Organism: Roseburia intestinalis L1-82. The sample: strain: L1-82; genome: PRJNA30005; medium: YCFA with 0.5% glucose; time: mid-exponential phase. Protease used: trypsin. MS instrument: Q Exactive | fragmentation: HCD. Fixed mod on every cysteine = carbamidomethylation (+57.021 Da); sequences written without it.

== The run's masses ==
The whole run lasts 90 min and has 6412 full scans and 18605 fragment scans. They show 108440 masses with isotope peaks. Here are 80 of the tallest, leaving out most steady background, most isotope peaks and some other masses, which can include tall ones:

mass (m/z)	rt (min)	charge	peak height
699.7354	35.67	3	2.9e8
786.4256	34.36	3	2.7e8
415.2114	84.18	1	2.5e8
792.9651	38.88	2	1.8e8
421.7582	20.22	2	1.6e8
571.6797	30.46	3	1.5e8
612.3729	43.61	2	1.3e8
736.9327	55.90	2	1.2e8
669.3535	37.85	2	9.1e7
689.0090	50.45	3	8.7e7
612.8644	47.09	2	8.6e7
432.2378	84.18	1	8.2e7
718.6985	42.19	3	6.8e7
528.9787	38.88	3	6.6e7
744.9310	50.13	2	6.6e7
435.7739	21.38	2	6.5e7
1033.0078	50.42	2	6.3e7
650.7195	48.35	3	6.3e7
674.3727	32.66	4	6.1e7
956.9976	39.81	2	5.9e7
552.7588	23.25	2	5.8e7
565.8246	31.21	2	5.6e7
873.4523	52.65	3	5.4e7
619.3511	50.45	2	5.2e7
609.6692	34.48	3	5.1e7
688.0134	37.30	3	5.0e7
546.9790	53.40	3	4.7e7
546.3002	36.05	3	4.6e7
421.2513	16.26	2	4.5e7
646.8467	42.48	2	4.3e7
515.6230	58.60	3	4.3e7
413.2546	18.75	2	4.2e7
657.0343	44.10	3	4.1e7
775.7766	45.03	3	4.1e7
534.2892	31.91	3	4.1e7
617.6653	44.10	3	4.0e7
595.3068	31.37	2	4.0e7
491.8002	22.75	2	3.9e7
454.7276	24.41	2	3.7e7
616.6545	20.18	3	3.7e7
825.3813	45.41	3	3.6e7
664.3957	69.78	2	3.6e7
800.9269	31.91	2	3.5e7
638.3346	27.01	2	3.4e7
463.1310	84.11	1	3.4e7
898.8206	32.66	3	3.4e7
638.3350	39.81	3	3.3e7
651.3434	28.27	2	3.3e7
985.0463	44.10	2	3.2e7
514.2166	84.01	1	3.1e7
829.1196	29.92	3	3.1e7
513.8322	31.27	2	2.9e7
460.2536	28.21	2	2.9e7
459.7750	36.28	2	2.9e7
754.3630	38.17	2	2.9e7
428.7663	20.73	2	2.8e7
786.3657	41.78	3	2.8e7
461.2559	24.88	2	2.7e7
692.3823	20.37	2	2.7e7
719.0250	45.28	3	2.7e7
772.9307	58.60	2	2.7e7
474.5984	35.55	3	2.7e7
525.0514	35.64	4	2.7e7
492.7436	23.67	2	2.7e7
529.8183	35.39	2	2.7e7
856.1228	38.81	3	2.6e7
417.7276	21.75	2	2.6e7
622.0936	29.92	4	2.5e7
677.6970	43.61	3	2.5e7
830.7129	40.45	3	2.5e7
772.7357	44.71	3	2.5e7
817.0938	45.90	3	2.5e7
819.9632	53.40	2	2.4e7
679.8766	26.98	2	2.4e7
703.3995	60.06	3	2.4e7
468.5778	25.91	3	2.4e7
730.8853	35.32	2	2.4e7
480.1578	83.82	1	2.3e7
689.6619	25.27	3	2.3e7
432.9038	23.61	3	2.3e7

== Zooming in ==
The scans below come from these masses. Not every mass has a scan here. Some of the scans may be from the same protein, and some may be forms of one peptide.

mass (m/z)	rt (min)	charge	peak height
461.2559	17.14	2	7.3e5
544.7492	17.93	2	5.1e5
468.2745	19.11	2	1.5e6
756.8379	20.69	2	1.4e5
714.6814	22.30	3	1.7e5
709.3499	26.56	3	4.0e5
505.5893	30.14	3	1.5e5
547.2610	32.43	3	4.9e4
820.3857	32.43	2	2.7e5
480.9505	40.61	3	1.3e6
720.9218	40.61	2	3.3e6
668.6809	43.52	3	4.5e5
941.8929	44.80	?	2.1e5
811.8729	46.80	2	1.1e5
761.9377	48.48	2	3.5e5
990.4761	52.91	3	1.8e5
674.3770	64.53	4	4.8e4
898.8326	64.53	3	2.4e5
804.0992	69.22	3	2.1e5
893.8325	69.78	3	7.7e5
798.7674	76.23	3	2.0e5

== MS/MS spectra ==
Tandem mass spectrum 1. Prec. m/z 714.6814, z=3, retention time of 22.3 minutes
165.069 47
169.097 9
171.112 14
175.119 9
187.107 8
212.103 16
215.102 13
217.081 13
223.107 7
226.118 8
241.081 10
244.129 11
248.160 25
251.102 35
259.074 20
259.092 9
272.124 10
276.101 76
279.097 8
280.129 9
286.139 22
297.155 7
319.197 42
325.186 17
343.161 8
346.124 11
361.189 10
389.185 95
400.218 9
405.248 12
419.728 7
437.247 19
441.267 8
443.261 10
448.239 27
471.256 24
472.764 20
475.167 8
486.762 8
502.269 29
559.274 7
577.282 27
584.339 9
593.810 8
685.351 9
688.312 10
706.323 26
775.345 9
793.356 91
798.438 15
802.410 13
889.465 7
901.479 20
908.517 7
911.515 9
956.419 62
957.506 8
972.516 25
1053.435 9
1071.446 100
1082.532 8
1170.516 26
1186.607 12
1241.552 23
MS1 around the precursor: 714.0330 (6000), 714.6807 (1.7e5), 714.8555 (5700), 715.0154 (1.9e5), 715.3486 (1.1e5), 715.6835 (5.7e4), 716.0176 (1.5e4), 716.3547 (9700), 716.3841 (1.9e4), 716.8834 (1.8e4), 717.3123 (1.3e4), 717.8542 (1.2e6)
Candidate peptides:
1) M(ox)QIIKDGVAVDYSEEEATK 99%
Fragment ions: int VA at 171.112, int VD-CO at 187.107, b2-CH4SO at 212.103, int VD at 215.102, int SE at 217.081, int YS-CO at 223.107, int EE-H2O at 241.081, int KD at 244.129, y2 at 248.160, int YS at 251.102, b2-NH3 at 259.074, int EE at 259.092, int DGV at 272.124, b2 at 276.101, int DY at 279.097, int AVD at 286.139, y3 at 319.197, b3-CH4SO at 325.186, int DGVA at 343.161, int SEE at 346.124, a3 at 361.189, b3 at 389.185, int KDGV at 400.218, y4 at 448.239, int SEEE at 475.167, b9++ at 486.762, b4 at 502.269, y5-H2O at 559.274, y5 at 577.282, b11++ at 593.810, y6-H2O at 688.312, y6 at 706.323, y7-H2O at 775.345, y7 at 793.356, b7 at 802.410, b8 at 901.479, b9-CH4SO at 908.517, y8 at 956.419, b9 at 972.516, y9-H2O at 1053.435, y9 at 1071.446, y10 at 1170.516, b11 at 1186.607, y11 at 1241.552

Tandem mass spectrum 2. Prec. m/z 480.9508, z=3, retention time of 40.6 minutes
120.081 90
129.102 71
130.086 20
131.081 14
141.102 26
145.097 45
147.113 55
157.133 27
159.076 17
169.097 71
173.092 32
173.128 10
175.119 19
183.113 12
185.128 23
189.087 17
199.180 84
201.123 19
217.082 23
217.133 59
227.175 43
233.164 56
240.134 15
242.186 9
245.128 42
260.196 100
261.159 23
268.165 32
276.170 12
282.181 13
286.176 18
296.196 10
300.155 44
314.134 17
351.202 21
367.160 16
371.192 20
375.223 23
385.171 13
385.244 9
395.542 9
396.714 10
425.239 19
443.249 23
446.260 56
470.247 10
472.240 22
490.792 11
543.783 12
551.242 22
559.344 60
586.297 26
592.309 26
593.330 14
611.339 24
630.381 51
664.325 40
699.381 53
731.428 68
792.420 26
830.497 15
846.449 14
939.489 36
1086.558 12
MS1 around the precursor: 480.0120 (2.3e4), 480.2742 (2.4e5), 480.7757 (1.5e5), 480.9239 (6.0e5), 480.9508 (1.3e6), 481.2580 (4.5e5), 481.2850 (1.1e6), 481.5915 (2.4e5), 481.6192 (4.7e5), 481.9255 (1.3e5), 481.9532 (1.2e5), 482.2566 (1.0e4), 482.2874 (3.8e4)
Candidate peptides:
1) ILSEPAVTAIADIK 99%
Fragment ions: y1-H2O at 129.102, y1-NH3 at 130.086, y1 at 147.113, a2 at 199.180, b2 at 227.175, y2-H2O at 242.186, y2 at 260.196, int PAV at 268.165, int TAI at 286.176, b3-H2O at 296.196, int IAD at 300.155, int SEP at 314.134, int AIAD at 371.192, y3 at 375.223, int SEPA at 385.171, int VTAI at 385.244, b4-H2O at 425.239, b4 at 443.249, y4 at 446.260, y10-H2O++ at 490.792, y5 at 559.344, b6-H2O at 593.330, b6 at 611.339, y6 at 630.381, y7 at 731.428, y8 at 830.497
Probably co-isolated: ASVPFFKLMNMR [z=3] - b2 at 159.076, y1 at 175.119, y4 at 551.242, y5 at 664.325, y6 at 792.420, y7 at 939.489, y8 at 1086.558

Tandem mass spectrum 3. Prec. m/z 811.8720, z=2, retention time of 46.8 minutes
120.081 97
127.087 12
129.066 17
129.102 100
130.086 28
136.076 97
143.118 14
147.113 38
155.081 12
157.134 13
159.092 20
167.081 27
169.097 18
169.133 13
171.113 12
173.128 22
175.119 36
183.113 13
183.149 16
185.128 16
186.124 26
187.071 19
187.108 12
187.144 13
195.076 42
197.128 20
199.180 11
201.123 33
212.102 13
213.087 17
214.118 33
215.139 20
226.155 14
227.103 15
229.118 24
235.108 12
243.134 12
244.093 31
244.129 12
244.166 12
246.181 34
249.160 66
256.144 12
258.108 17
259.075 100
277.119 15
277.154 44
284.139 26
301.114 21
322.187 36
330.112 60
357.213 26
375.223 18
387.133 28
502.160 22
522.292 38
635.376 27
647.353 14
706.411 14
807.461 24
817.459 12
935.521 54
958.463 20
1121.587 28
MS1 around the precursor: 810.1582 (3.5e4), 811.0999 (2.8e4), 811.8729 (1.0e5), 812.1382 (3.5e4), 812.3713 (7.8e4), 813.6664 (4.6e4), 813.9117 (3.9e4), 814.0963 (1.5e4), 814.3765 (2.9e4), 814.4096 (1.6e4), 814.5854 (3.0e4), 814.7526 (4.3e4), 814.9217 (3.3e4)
Candidate peptides:
1) (pyro)-QM(ox)AGDGEGATALFEVK 99%
Fragment ions: imm F at 120.081, y1-H2O at 129.102, y1-NH3 at 130.086, y1 at 147.113, b2-CH4SO at 195.076, int AGD at 244.093, int ATA at 244.129, y2 at 246.181, int EGA at 258.108, b2 at 259.075, int AGDG at 301.114, b3 at 330.112, y3-H2O at 357.213, y3 at 375.223, b4 at 387.133, b5 at 502.160, y4 at 522.292, y5 at 635.376, y6 at 706.411, y7 at 807.461, y9 at 935.521, y11 at 1121.587

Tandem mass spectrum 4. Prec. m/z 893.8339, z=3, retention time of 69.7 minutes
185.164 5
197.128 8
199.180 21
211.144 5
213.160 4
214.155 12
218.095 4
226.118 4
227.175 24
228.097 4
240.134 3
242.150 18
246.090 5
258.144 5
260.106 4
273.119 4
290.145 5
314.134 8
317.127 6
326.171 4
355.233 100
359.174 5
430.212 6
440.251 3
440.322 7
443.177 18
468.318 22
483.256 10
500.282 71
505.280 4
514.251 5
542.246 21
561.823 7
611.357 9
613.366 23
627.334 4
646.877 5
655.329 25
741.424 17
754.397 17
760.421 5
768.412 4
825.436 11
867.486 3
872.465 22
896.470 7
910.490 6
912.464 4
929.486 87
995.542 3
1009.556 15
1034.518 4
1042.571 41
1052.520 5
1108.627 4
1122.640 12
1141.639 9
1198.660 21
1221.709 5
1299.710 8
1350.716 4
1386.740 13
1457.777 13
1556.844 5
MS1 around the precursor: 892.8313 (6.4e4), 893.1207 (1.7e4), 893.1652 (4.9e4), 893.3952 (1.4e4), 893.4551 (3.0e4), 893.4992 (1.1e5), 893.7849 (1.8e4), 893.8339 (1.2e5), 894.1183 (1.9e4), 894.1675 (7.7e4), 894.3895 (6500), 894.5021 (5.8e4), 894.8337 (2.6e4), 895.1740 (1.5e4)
Candidate peptides:
1) LLQIPTDEVLVASTGVIGMQLPIDR at M+1 99%
Fragment ions: int VL-CO at 185.164, a2 at 199.180, int IP at 211.144, int VL at 213.160, int LQ-CO at 214.155, b2 at 227.175, int VAS-H2O at 240.134, int LQ at 242.150, int VAS at 258.144, int MQ at 260.106, y2-NH3 at 273.119, y2 at 290.145, int PTD at 314.134, int GMQ at 317.127, int PID at 326.171, b3 at 355.233, int IGMQ at 430.212, int QIPT at 440.251, a4 at 440.322, int PTDE at 443.177, b4 at 468.318, y4-NH3 at 483.256, y4 at 500.282, int PTDEV at 542.246, y5 at 613.366, int PTDEVL at 655.329, y6 at 741.424, y7 at 872.465, b8 at 910.490, y8-NH3 at 912.464, y8 at 929.486, b9 at 1009.556, y9 at 1042.571, b10 at 1122.640, y10 at 1141.639, y11 at 1198.660, b11 at 1221.709, y12 at 1299.710, y13 at 1386.740, y14 at 1457.777, y15 at 1556.844

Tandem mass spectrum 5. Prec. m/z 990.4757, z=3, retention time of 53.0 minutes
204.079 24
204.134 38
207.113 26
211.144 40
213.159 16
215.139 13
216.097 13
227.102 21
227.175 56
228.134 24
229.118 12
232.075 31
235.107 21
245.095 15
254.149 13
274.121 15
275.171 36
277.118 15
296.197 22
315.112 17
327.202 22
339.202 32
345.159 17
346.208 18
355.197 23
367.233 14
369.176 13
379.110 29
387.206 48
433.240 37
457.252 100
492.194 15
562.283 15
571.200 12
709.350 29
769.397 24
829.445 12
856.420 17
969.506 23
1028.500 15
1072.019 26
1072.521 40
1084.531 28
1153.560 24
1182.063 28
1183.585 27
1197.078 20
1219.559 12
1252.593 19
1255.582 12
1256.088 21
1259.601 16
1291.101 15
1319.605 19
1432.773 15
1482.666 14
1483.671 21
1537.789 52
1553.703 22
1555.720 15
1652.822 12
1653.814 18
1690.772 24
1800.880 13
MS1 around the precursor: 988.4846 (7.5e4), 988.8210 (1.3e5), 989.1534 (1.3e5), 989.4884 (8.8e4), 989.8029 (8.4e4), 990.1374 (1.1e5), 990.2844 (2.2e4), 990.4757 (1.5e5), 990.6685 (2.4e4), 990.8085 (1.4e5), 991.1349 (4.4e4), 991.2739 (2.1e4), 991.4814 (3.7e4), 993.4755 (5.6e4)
Candidate peptides:
1) ILCAM(ox)GYSGAQFDPEKVDLFFESAAGK at M+2 99%
Fragment ions: y2 at 204.134, int SGA at 216.097, b2 at 227.175, y3 at 275.171, int LCA at 345.159, y4 at 346.208, int PEK at 355.197, int CAM(ox) at 379.110, b3 at 387.206, y5 at 433.240, int LCAM(ox) at 492.194, y6 at 562.283, y7 at 709.350, y14++ at 769.397, y8 at 856.420, y9 at 969.506, y19++ at 1028.500, y20++ at 1072.019, y20++ isotope at 1072.521, y10 at 1084.531, y21++ at 1153.560, y22++ at 1182.063, y23++ at 1255.582, y23++ isotope at 1256.088, y24++ at 1291.101, y14 at 1537.789, y15 at 1652.822, y15 isotope at 1653.814

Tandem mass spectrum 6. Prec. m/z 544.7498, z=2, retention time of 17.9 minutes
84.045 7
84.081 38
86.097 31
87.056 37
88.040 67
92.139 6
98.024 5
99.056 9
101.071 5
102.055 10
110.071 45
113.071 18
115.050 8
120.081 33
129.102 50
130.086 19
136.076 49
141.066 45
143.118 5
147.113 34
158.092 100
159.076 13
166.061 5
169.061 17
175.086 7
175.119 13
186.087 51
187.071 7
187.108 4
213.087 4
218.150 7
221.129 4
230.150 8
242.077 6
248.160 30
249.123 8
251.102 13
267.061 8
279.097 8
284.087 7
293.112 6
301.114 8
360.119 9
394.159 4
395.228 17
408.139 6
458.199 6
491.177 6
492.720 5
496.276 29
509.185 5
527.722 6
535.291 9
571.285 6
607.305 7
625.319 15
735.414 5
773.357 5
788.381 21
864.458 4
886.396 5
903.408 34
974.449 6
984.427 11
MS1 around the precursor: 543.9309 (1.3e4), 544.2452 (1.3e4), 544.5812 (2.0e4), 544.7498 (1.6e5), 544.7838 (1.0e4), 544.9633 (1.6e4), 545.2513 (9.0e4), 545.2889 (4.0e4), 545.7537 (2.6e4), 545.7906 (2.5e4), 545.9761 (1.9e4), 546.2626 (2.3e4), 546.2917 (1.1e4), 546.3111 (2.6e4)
Candidate peptides:
1) NADYETFTK 99%
Fragment ions: imm E-H2O at 84.045, imm K-NH3 at 84.081, a1 at 87.056, imm D at 88.040, imm E at 102.055, imm F at 120.081, y1-H2O at 129.102, y1-NH3 at 130.086, imm Y at 136.076, y1 at 147.113, a2 at 158.092, int AD-CO at 159.076, b2-NH3 at 169.061, b2 at 186.087, int AD at 187.071, int TF-CO at 221.129, y2-H2O at 230.150, y2 at 248.160, int TF at 249.123, int DY-CO at 251.102, int DY at 279.097, b3-NH3 at 284.087, int YE at 293.112, b3 at 301.114, int YET at 394.159, y3 at 395.228, int DYE at 408.139, y4 at 496.276, int DYET at 509.185, y5-H2O at 607.305, y5 at 625.319, y6 at 788.381, y7 at 903.408, y8 at 974.449

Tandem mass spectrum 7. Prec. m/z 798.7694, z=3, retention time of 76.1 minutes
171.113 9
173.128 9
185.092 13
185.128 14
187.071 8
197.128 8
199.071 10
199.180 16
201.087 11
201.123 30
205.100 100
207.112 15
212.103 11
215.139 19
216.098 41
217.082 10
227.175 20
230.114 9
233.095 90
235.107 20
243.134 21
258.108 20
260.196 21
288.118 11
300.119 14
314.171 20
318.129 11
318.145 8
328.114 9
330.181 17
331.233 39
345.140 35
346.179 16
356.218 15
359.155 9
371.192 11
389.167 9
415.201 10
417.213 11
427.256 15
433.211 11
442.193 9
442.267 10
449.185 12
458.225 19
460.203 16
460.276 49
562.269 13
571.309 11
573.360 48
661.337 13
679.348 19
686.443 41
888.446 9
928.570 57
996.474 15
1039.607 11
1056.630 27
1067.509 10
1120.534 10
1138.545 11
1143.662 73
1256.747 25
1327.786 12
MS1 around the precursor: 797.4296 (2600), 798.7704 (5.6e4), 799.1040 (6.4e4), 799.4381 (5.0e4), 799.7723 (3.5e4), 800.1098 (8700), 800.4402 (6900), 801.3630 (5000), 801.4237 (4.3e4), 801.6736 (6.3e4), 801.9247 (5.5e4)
Candidate peptides:
1) TMLSFVTTDAAISQELLLEALK 99%
Fragment ions: int LS-CO at 173.128, int AI at 185.128, int DA at 187.071, int TD-H2O at 199.071, int LL-CO at 199.180, int EA at 201.087, int LS at 201.123, a2 at 205.100, int SF-CO at 207.112, int EL-CO at 215.139, int SQ at 216.098, int TD at 217.082, int LL at 227.175, int QE-CO at 230.114, b2 at 233.095, int SF at 235.107, int EL at 243.134, int QE at 258.108, y2 at 260.196, int TDA at 288.118, int TTD-H2O at 300.119, int LEA at 314.171, int TTD at 318.129, y3 at 331.233, int SQE at 345.140, b3 at 346.179, int ELL at 356.218, int TDAA at 359.155, int QEL at 371.192, int TTDA at 389.167, b4-H2O at 415.201, int LLEA at 427.256, b4 at 433.211, y4-H2O at 442.267, int ISQE at 458.225, y4 at 460.276, b5-H2O at 562.269, y5 at 573.360, b6-H2O at 661.337, b6 at 679.348, y6 at 686.443, y8 at 928.570, b9 at 996.474, y9-NH3 at 1039.607, y9 at 1056.630, b10 at 1067.509, b11-H2O at 1120.534, b11 at 1138.545, y10 at 1143.662, y11 at 1256.747, y12 at 1327.786

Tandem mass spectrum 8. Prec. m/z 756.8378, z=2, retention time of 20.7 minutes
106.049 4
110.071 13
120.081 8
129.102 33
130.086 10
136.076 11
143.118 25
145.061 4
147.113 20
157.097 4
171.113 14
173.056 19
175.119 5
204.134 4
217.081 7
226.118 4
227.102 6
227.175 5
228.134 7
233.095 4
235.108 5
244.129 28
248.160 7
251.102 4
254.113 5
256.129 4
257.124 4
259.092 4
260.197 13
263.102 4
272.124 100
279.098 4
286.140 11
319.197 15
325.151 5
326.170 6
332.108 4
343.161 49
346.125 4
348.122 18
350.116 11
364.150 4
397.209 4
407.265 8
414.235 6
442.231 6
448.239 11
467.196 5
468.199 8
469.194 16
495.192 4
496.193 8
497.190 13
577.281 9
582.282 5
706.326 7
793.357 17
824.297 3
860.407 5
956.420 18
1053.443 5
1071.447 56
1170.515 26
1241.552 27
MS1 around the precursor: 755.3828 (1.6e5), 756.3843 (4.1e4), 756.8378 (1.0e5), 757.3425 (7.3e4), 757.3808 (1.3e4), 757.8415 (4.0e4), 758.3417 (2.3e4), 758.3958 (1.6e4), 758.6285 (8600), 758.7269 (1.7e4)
Against scan 1, this peptide measures about 629.36 Da lighter. Shared peaks include that scan's y4, y5, y6, y7, y8, y9, y10 and y11. Moved by the same mass: scan 1's b8 to 272.124 (b3 here), b9 to 343.161 (b4 here).
Candidate peptides:
1) DGVAVDYSEEEATK 99%
Fragment ions: y1-H2O at 129.102, y1-NH3 at 130.086, imm Y at 136.076, int VA-CO at 143.118, a2 at 145.061, y1 at 147.113, int GV at 157.097, int VA at 171.113, b2 at 173.056, int SE at 217.081, int GVA at 228.134, a3 at 244.129, y2 at 248.160, int YS at 251.102, b3-H2O at 254.113, int EE at 259.092, b3 at 272.124, int DY at 279.098, int AVD at 286.140, y3 at 319.197, b4-H2O at 325.151, b4 at 343.161, int SEE at 346.125, a5 at 414.235, b5 at 442.231, y4 at 448.239, y5 at 577.281, y6 at 706.326, y7 at 793.357, y8 at 956.420, y9-H2O at 1053.443, y9 at 1071.447, y10 at 1170.515, y11 at 1241.552

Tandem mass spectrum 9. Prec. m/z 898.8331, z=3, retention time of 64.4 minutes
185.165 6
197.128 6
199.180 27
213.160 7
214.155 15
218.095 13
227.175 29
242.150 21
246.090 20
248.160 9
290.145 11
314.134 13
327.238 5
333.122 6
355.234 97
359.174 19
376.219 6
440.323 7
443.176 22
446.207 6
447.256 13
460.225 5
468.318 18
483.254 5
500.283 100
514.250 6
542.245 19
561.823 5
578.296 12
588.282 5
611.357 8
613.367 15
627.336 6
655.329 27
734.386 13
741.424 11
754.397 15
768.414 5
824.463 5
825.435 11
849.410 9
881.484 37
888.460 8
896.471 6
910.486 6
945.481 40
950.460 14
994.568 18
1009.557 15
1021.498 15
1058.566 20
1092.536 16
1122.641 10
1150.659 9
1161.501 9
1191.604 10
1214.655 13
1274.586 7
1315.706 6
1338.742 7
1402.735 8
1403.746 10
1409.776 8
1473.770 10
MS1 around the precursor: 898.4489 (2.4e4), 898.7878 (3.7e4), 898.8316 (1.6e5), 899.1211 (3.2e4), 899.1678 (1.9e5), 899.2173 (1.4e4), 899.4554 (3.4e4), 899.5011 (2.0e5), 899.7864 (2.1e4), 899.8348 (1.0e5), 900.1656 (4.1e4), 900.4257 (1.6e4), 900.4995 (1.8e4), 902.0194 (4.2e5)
Candidate peptides:
1) LLQIPTDEVLVASTGVIGM(ox)QLPIDR 99%
Fragment ions: int VL-CO at 185.165, a2 at 199.180, int VL at 213.160, int LQ-CO at 214.155, b2 at 227.175, int LQ at 242.150, y2 at 290.145, int PTD at 314.134, a3 at 327.238, int GM(ox)Q at 333.122, b3 at 355.234, a4 at 440.323, int PTDE at 443.176, int IGM(ox)Q at 446.207, b4 at 468.318, y4-NH3 at 483.254, y4 at 500.283, int PTDEV at 542.245, y5 at 613.367, int PTDEVL at 655.329, y6 at 741.424, y7-CH4SO at 824.463, y8-CH4SO at 881.484, y7 at 888.460, b8 at 910.486, y8 at 945.481, y9-CH4SO at 994.568, b9 at 1009.557, y9 at 1058.566, b10 at 1122.641, y11-CH4SO at 1150.659, y11 at 1214.655, y12 at 1315.706, y13-CH4SO at 1338.742, y13 at 1402.735, y13 isotope at 1403.746, y14-CH4SO at 1409.776, y14 at 1473.770

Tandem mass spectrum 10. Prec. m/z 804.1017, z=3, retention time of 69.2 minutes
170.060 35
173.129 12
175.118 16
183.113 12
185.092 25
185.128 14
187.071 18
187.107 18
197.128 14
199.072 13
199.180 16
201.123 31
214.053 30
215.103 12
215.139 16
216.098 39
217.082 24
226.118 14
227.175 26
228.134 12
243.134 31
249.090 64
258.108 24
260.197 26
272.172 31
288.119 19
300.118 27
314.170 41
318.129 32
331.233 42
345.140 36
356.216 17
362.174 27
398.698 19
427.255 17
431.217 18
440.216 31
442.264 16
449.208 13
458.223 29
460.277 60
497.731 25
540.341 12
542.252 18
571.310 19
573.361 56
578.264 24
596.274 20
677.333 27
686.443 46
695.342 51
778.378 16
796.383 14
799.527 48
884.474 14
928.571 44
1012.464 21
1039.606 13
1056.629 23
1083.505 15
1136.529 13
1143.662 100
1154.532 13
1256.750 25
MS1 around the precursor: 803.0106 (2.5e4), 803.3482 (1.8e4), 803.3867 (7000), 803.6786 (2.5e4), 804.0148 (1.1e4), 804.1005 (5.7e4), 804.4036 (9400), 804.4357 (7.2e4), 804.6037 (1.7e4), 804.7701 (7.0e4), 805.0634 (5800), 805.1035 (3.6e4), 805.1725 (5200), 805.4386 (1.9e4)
Against scan 7, the neutral mass is about 16.00 Da heavier. Recurring here: that scan's y3, y4, y5, y6, y8, y9, y10 and y11. Shifted by that mass: scan 7's b2 to 249.090, b3 to 362.174, b4 to 449.208, b6 to 695.342, b9 to 1012.464.
Candidate peptides:
1) TM(ox)LSFVTTDAAISQELLLEALK 99%
Fragment ions: int LS-CO at 173.129, int LS-H2O at 183.113, b2-CH4SO at 185.092, int AI at 185.128, int DA at 187.071, int TD-H2O at 199.072, int LL-CO at 199.180, int LS at 201.123, int EL-CO at 215.139, int SQ at 216.098, int TD at 217.082, int LL at 227.175, int EL at 243.134, b2 at 249.090, int QE at 258.108, y2 at 260.197, int TDA at 288.119, int TTD-H2O at 300.118, int LEA at 314.170, int TTD at 318.129, y3 at 331.233, int SQE at 345.140, int ELL at 356.216, b3 at 362.174, int LLEA at 427.255, y4-H2O at 442.264, b4 at 449.208, int ISQE at 458.223, y4 at 460.277, y5 at 573.361, b5-H2O at 578.264, b5 at 596.274, b6-H2O at 677.333, y6 at 686.443, b6 at 695.342, b7-H2O at 778.378, b7 at 796.383, y7 at 799.527, y8 at 928.571, b9 at 1012.464, y9-NH3 at 1039.606, y9 at 1056.629, b10 at 1083.505, b11-H2O at 1136.529, y10 at 1143.662, b11 at 1154.532, y11 at 1256.750

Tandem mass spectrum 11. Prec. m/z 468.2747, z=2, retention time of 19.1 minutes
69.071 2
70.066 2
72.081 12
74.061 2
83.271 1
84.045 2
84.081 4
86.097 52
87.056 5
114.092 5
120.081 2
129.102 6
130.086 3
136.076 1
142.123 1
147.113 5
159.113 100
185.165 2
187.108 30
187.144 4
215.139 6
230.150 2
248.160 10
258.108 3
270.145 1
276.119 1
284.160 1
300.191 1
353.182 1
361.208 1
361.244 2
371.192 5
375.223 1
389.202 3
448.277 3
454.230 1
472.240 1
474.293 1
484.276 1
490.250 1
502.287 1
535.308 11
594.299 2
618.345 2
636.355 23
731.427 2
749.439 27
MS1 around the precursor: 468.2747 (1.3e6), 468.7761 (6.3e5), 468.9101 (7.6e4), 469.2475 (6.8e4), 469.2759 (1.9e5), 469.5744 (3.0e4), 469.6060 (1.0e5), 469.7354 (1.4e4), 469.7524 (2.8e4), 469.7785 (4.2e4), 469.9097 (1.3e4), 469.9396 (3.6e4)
Candidate peptides:
1) SVITSSLTK 99%
Fragment ions: imm V at 72.081, imm T at 74.061, imm K-NH3 at 84.081, imm L/I at 86.097, y1-H2O at 129.102, y1-NH3 at 130.086, y1 at 147.113, a2 at 159.113, b2 at 187.108, int IT-CO at 187.144, int IT at 215.139, y2-H2O at 230.150, y2 at 248.160, int TSS-H2O at 258.108, int TSS at 276.119, b3 at 300.191, y3 at 361.244, y7++ at 375.223, int ITSS at 389.202, y4 at 448.277, y5 at 535.308, y6-H2O at 618.345, y6 at 636.355, y7-H2O at 731.427, y7 at 749.439

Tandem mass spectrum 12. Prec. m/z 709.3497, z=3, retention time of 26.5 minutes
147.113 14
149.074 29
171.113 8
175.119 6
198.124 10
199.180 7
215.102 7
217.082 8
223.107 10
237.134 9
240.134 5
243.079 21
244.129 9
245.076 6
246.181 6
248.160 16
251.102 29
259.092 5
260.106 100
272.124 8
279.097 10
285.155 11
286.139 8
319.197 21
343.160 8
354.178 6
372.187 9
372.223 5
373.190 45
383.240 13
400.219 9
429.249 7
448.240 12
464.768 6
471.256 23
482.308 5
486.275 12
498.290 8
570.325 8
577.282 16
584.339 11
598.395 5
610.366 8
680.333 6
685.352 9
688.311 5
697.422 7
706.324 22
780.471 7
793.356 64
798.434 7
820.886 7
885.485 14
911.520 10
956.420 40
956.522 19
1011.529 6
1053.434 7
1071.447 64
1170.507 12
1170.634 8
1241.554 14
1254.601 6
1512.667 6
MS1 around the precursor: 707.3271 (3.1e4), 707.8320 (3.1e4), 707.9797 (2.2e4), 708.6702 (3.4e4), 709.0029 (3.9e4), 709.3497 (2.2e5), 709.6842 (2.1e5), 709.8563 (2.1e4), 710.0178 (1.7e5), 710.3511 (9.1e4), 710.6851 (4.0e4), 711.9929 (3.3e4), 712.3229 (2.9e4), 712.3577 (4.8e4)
Against scan 1, this peptide measures about 16.00 Da lighter. Recurring here: that scan's y4, y5, y6, y7, y8, y9, y10 and y11. Moved by the same mass: that scan's b2 to 260.106, b3 to 373.190, b4 to 486.275, b8 to 885.485, b9 to 956.522.
Candidate peptides:
1) MQIIKDGVAVDYSEEEATK 99%
Fragment ions: y1 at 147.113, int VA at 171.113, int VD at 215.102, int SE at 217.082, int YS-CO at 223.107, b2-NH3 at 243.079, int KD at 244.129, y2 at 248.160, int YS at 251.102, int EE at 259.092, b2 at 260.106, int DGV at 272.124, int DY at 279.097, int AVD at 286.139, y3 at 319.197, int DGVA at 343.160, b3 at 373.190, int KDGV at 400.219, y4 at 448.240, b4 at 486.275, y5 at 577.282, y6-H2O at 688.311, y6 at 706.324, y7 at 793.356, y15++ at 820.886, b8 at 885.485, y8 at 956.420, b9 at 956.522, y9-H2O at 1053.434, y9 at 1071.447, y10 at 1170.507, y11 at 1241.554, y14 at 1512.667

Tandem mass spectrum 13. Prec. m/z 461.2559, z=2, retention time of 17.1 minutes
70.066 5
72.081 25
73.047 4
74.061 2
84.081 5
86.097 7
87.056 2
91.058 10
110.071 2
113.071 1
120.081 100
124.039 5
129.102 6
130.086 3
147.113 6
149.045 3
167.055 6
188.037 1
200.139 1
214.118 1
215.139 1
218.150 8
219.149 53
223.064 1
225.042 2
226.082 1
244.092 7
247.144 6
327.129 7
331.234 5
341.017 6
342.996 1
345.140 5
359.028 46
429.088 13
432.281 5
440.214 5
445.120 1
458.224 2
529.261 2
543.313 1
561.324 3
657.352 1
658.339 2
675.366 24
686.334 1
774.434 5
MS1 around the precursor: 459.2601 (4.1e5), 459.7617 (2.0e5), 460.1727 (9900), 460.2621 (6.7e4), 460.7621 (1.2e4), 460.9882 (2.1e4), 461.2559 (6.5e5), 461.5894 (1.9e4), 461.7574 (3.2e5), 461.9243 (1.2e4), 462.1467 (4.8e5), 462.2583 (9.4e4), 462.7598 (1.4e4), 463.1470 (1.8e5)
Candidate peptides:
1) FVNETLAK 99%
Fragment ions: imm V at 72.081, imm T at 74.061, imm K-NH3 at 84.081, imm L/I at 86.097, imm N at 87.056, imm F at 120.081, y1-H2O at 129.102, y1-NH3 at 130.086, y1 at 147.113, y2-H2O at 200.139, int VN at 214.118, int TL at 215.139, y2 at 218.150, a2 at 219.149, int NE-H2O at 226.082, int NE at 244.092, b2 at 247.144, int NET-H2O at 327.129, y3 at 331.234, int NET at 345.140, y4 at 432.281, int NETL at 458.224, y5-H2O at 543.313, y5 at 561.324, y6-H2O at 657.352, y6-NH3 at 658.339, y6 at 675.366, y7 at 774.434

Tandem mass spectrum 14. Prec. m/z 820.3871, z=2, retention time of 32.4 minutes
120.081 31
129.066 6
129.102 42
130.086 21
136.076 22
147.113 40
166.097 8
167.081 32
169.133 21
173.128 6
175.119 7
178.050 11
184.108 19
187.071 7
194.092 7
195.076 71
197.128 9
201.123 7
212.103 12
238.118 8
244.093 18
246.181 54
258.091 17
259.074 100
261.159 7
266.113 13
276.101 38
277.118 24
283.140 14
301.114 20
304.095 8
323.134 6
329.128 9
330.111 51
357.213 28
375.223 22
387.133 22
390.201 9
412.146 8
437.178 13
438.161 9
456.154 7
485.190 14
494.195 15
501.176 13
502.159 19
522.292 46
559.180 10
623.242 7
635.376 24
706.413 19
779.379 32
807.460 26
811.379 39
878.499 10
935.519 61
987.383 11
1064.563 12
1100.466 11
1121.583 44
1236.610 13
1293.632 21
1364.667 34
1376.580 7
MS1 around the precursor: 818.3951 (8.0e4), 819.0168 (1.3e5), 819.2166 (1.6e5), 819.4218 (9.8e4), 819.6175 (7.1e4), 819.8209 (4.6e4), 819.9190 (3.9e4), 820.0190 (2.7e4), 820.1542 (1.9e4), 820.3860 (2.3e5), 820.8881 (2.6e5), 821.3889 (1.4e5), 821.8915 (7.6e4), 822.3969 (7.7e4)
Relative to scan 3, the neutral mass is about 17.03 Da heavier. Shared peaks include scan 3's y2, y3, y4, y5, y6, y7, y9 and y11. Moved by the same mass: that scan's b2 to 276.101.
Candidate peptides:
1) QM(ox)AGDGEGATALFEVK 99%
Fragment ions: imm F at 120.081, int AG at 129.066, y1-H2O at 129.102, y1-NH3 at 130.086, y1 at 147.113, int GE at 187.071, b2-CH4SO at 212.103, int AGD at 244.093, y2 at 246.181, b2-H2O at 258.091, b2-NH3 at 259.074, int LF at 261.159, b2 at 276.101, int FE at 277.118, b3-CH4SO at 283.140, int AGDG at 301.114, b3-H2O at 329.128, b3-NH3 at 330.111, y3-H2O at 357.213, y3 at 375.223, b4-NH3 at 387.133, int LFE at 390.201, b5-H2O at 501.176, b5-NH3 at 502.159, y4 at 522.292, b6-NH3 at 559.180, y5 at 635.376, y6 at 706.413, y7 at 807.460, p-H2O++ at 811.379, y8 at 878.499, y9 at 935.519, b11-H2O at 987.383, y10 at 1064.563, b12-H2O at 1100.466, y11 at 1121.583, y12 at 1236.610, y13 at 1293.632, y14 at 1364.667, b14-H2O at 1376.580

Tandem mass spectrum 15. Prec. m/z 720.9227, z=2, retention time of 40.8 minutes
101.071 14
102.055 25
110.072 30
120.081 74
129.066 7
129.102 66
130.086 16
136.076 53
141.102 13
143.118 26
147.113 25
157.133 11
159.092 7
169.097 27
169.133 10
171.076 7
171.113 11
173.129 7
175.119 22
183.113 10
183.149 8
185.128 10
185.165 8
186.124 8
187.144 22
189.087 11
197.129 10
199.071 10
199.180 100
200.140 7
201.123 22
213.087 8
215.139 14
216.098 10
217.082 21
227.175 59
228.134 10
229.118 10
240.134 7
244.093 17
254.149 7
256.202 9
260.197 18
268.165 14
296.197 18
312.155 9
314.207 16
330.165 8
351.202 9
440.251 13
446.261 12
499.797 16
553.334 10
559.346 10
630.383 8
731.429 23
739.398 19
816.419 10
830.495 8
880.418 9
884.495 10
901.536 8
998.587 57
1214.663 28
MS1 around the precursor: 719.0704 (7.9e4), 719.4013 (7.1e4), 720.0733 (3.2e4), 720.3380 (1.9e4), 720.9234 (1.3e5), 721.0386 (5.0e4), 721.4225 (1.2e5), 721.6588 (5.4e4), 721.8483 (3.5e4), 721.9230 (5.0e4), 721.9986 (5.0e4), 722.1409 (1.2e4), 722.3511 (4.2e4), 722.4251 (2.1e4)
Same neutral mass as scan 2, in a different charge state and at about the same time. The peaks in common include that scan's b2, y1, y2, y4, y5, y6, y7 and y8.
Candidate peptides:
1) ILSEPAVTAIADIK 99%
Fragment ions: imm E at 102.055, y1-H2O at 129.102, y1-NH3 at 130.086, y1 at 147.113, a2 at 199.180, b2 at 227.175, y2 at 260.197, int PAV at 268.165, b3-H2O at 296.197, int LSE-H2O at 312.155, b3 at 314.207, int LSE at 330.165, int PAVTA at 440.251, y4 at 446.261, y10++ at 499.797, int PAVTAI at 553.334, y5 at 559.346, y6 at 630.383, y7 at 731.429, y8 at 830.495, y9 at 901.536, y10 at 998.587, y12 at 1214.663

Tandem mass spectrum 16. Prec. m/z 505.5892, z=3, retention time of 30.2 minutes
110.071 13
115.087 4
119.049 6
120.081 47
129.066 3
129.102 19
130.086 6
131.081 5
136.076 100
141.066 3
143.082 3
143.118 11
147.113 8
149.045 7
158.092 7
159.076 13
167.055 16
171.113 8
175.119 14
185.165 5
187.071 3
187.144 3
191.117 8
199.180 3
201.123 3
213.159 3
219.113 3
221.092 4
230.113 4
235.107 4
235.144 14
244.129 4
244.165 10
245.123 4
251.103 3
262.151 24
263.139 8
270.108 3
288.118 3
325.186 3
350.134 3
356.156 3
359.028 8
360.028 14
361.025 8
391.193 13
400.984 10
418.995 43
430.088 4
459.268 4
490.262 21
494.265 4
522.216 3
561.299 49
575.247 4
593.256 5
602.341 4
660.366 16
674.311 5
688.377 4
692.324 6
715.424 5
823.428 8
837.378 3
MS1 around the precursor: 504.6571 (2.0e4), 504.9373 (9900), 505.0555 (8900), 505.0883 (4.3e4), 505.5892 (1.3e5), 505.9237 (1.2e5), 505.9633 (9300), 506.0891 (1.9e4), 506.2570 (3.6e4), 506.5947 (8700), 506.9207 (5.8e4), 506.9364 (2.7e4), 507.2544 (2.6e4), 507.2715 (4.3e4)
Candidate peptides: not identified

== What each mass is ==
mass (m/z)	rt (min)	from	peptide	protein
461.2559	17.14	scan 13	FVNETLAK	argJ
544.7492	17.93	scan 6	NADYETFTK	argJ
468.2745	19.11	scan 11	SVITSSLTK	argJ
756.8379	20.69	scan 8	DGVAVDYSEEEATK	argJ
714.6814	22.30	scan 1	M(ox)QIIKDGVAVDYSEEEATK	argJ
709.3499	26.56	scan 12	MQIIKDGVAVDYSEEEATK	argJ
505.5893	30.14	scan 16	no label	-
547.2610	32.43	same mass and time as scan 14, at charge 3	QM(ox)AGDGEGATALFEVK	argJ
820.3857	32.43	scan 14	QM(ox)AGDGEGATALFEVK	argJ
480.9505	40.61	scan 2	ILSEPAVTAIADIK	argJ
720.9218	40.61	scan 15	ILSEPAVTAIADIK	argJ
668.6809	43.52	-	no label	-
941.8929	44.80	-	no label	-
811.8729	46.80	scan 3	(pyro)-QM(ox)AGDGEGATALFEVK	argJ
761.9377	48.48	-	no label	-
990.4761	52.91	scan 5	ILCAM(ox)GYSGAQFDPEKVDLFFESAAGK at M+2	argJ
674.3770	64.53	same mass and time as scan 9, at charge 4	LLQIPTDEVLVASTGVIGM(ox)QLPIDR	argJ
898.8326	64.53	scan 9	LLQIPTDEVLVASTGVIGM(ox)QLPIDR	argJ
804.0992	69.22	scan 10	TM(ox)LSFVTTDAAISQELLLEALK	argJ
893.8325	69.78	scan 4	LLQIPTDEVLVASTGVIGMQLPIDR at M+1	argJ
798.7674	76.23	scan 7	TMLSFVTTDAAISQELLLEALK	argJ

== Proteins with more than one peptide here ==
- Scans 1, 2, 3, 4, 5, 6, 7, 8, 9, 10, 11, 12, 13, 14 and 15: 10 peptides of Arginine biosynthesis bifunctional protein ArgJ (argJ, C7GEI1). These scans cover residues 119-143, 208-229, 268-276, 280-303, 319-327 and 340-399 of its 425 residues.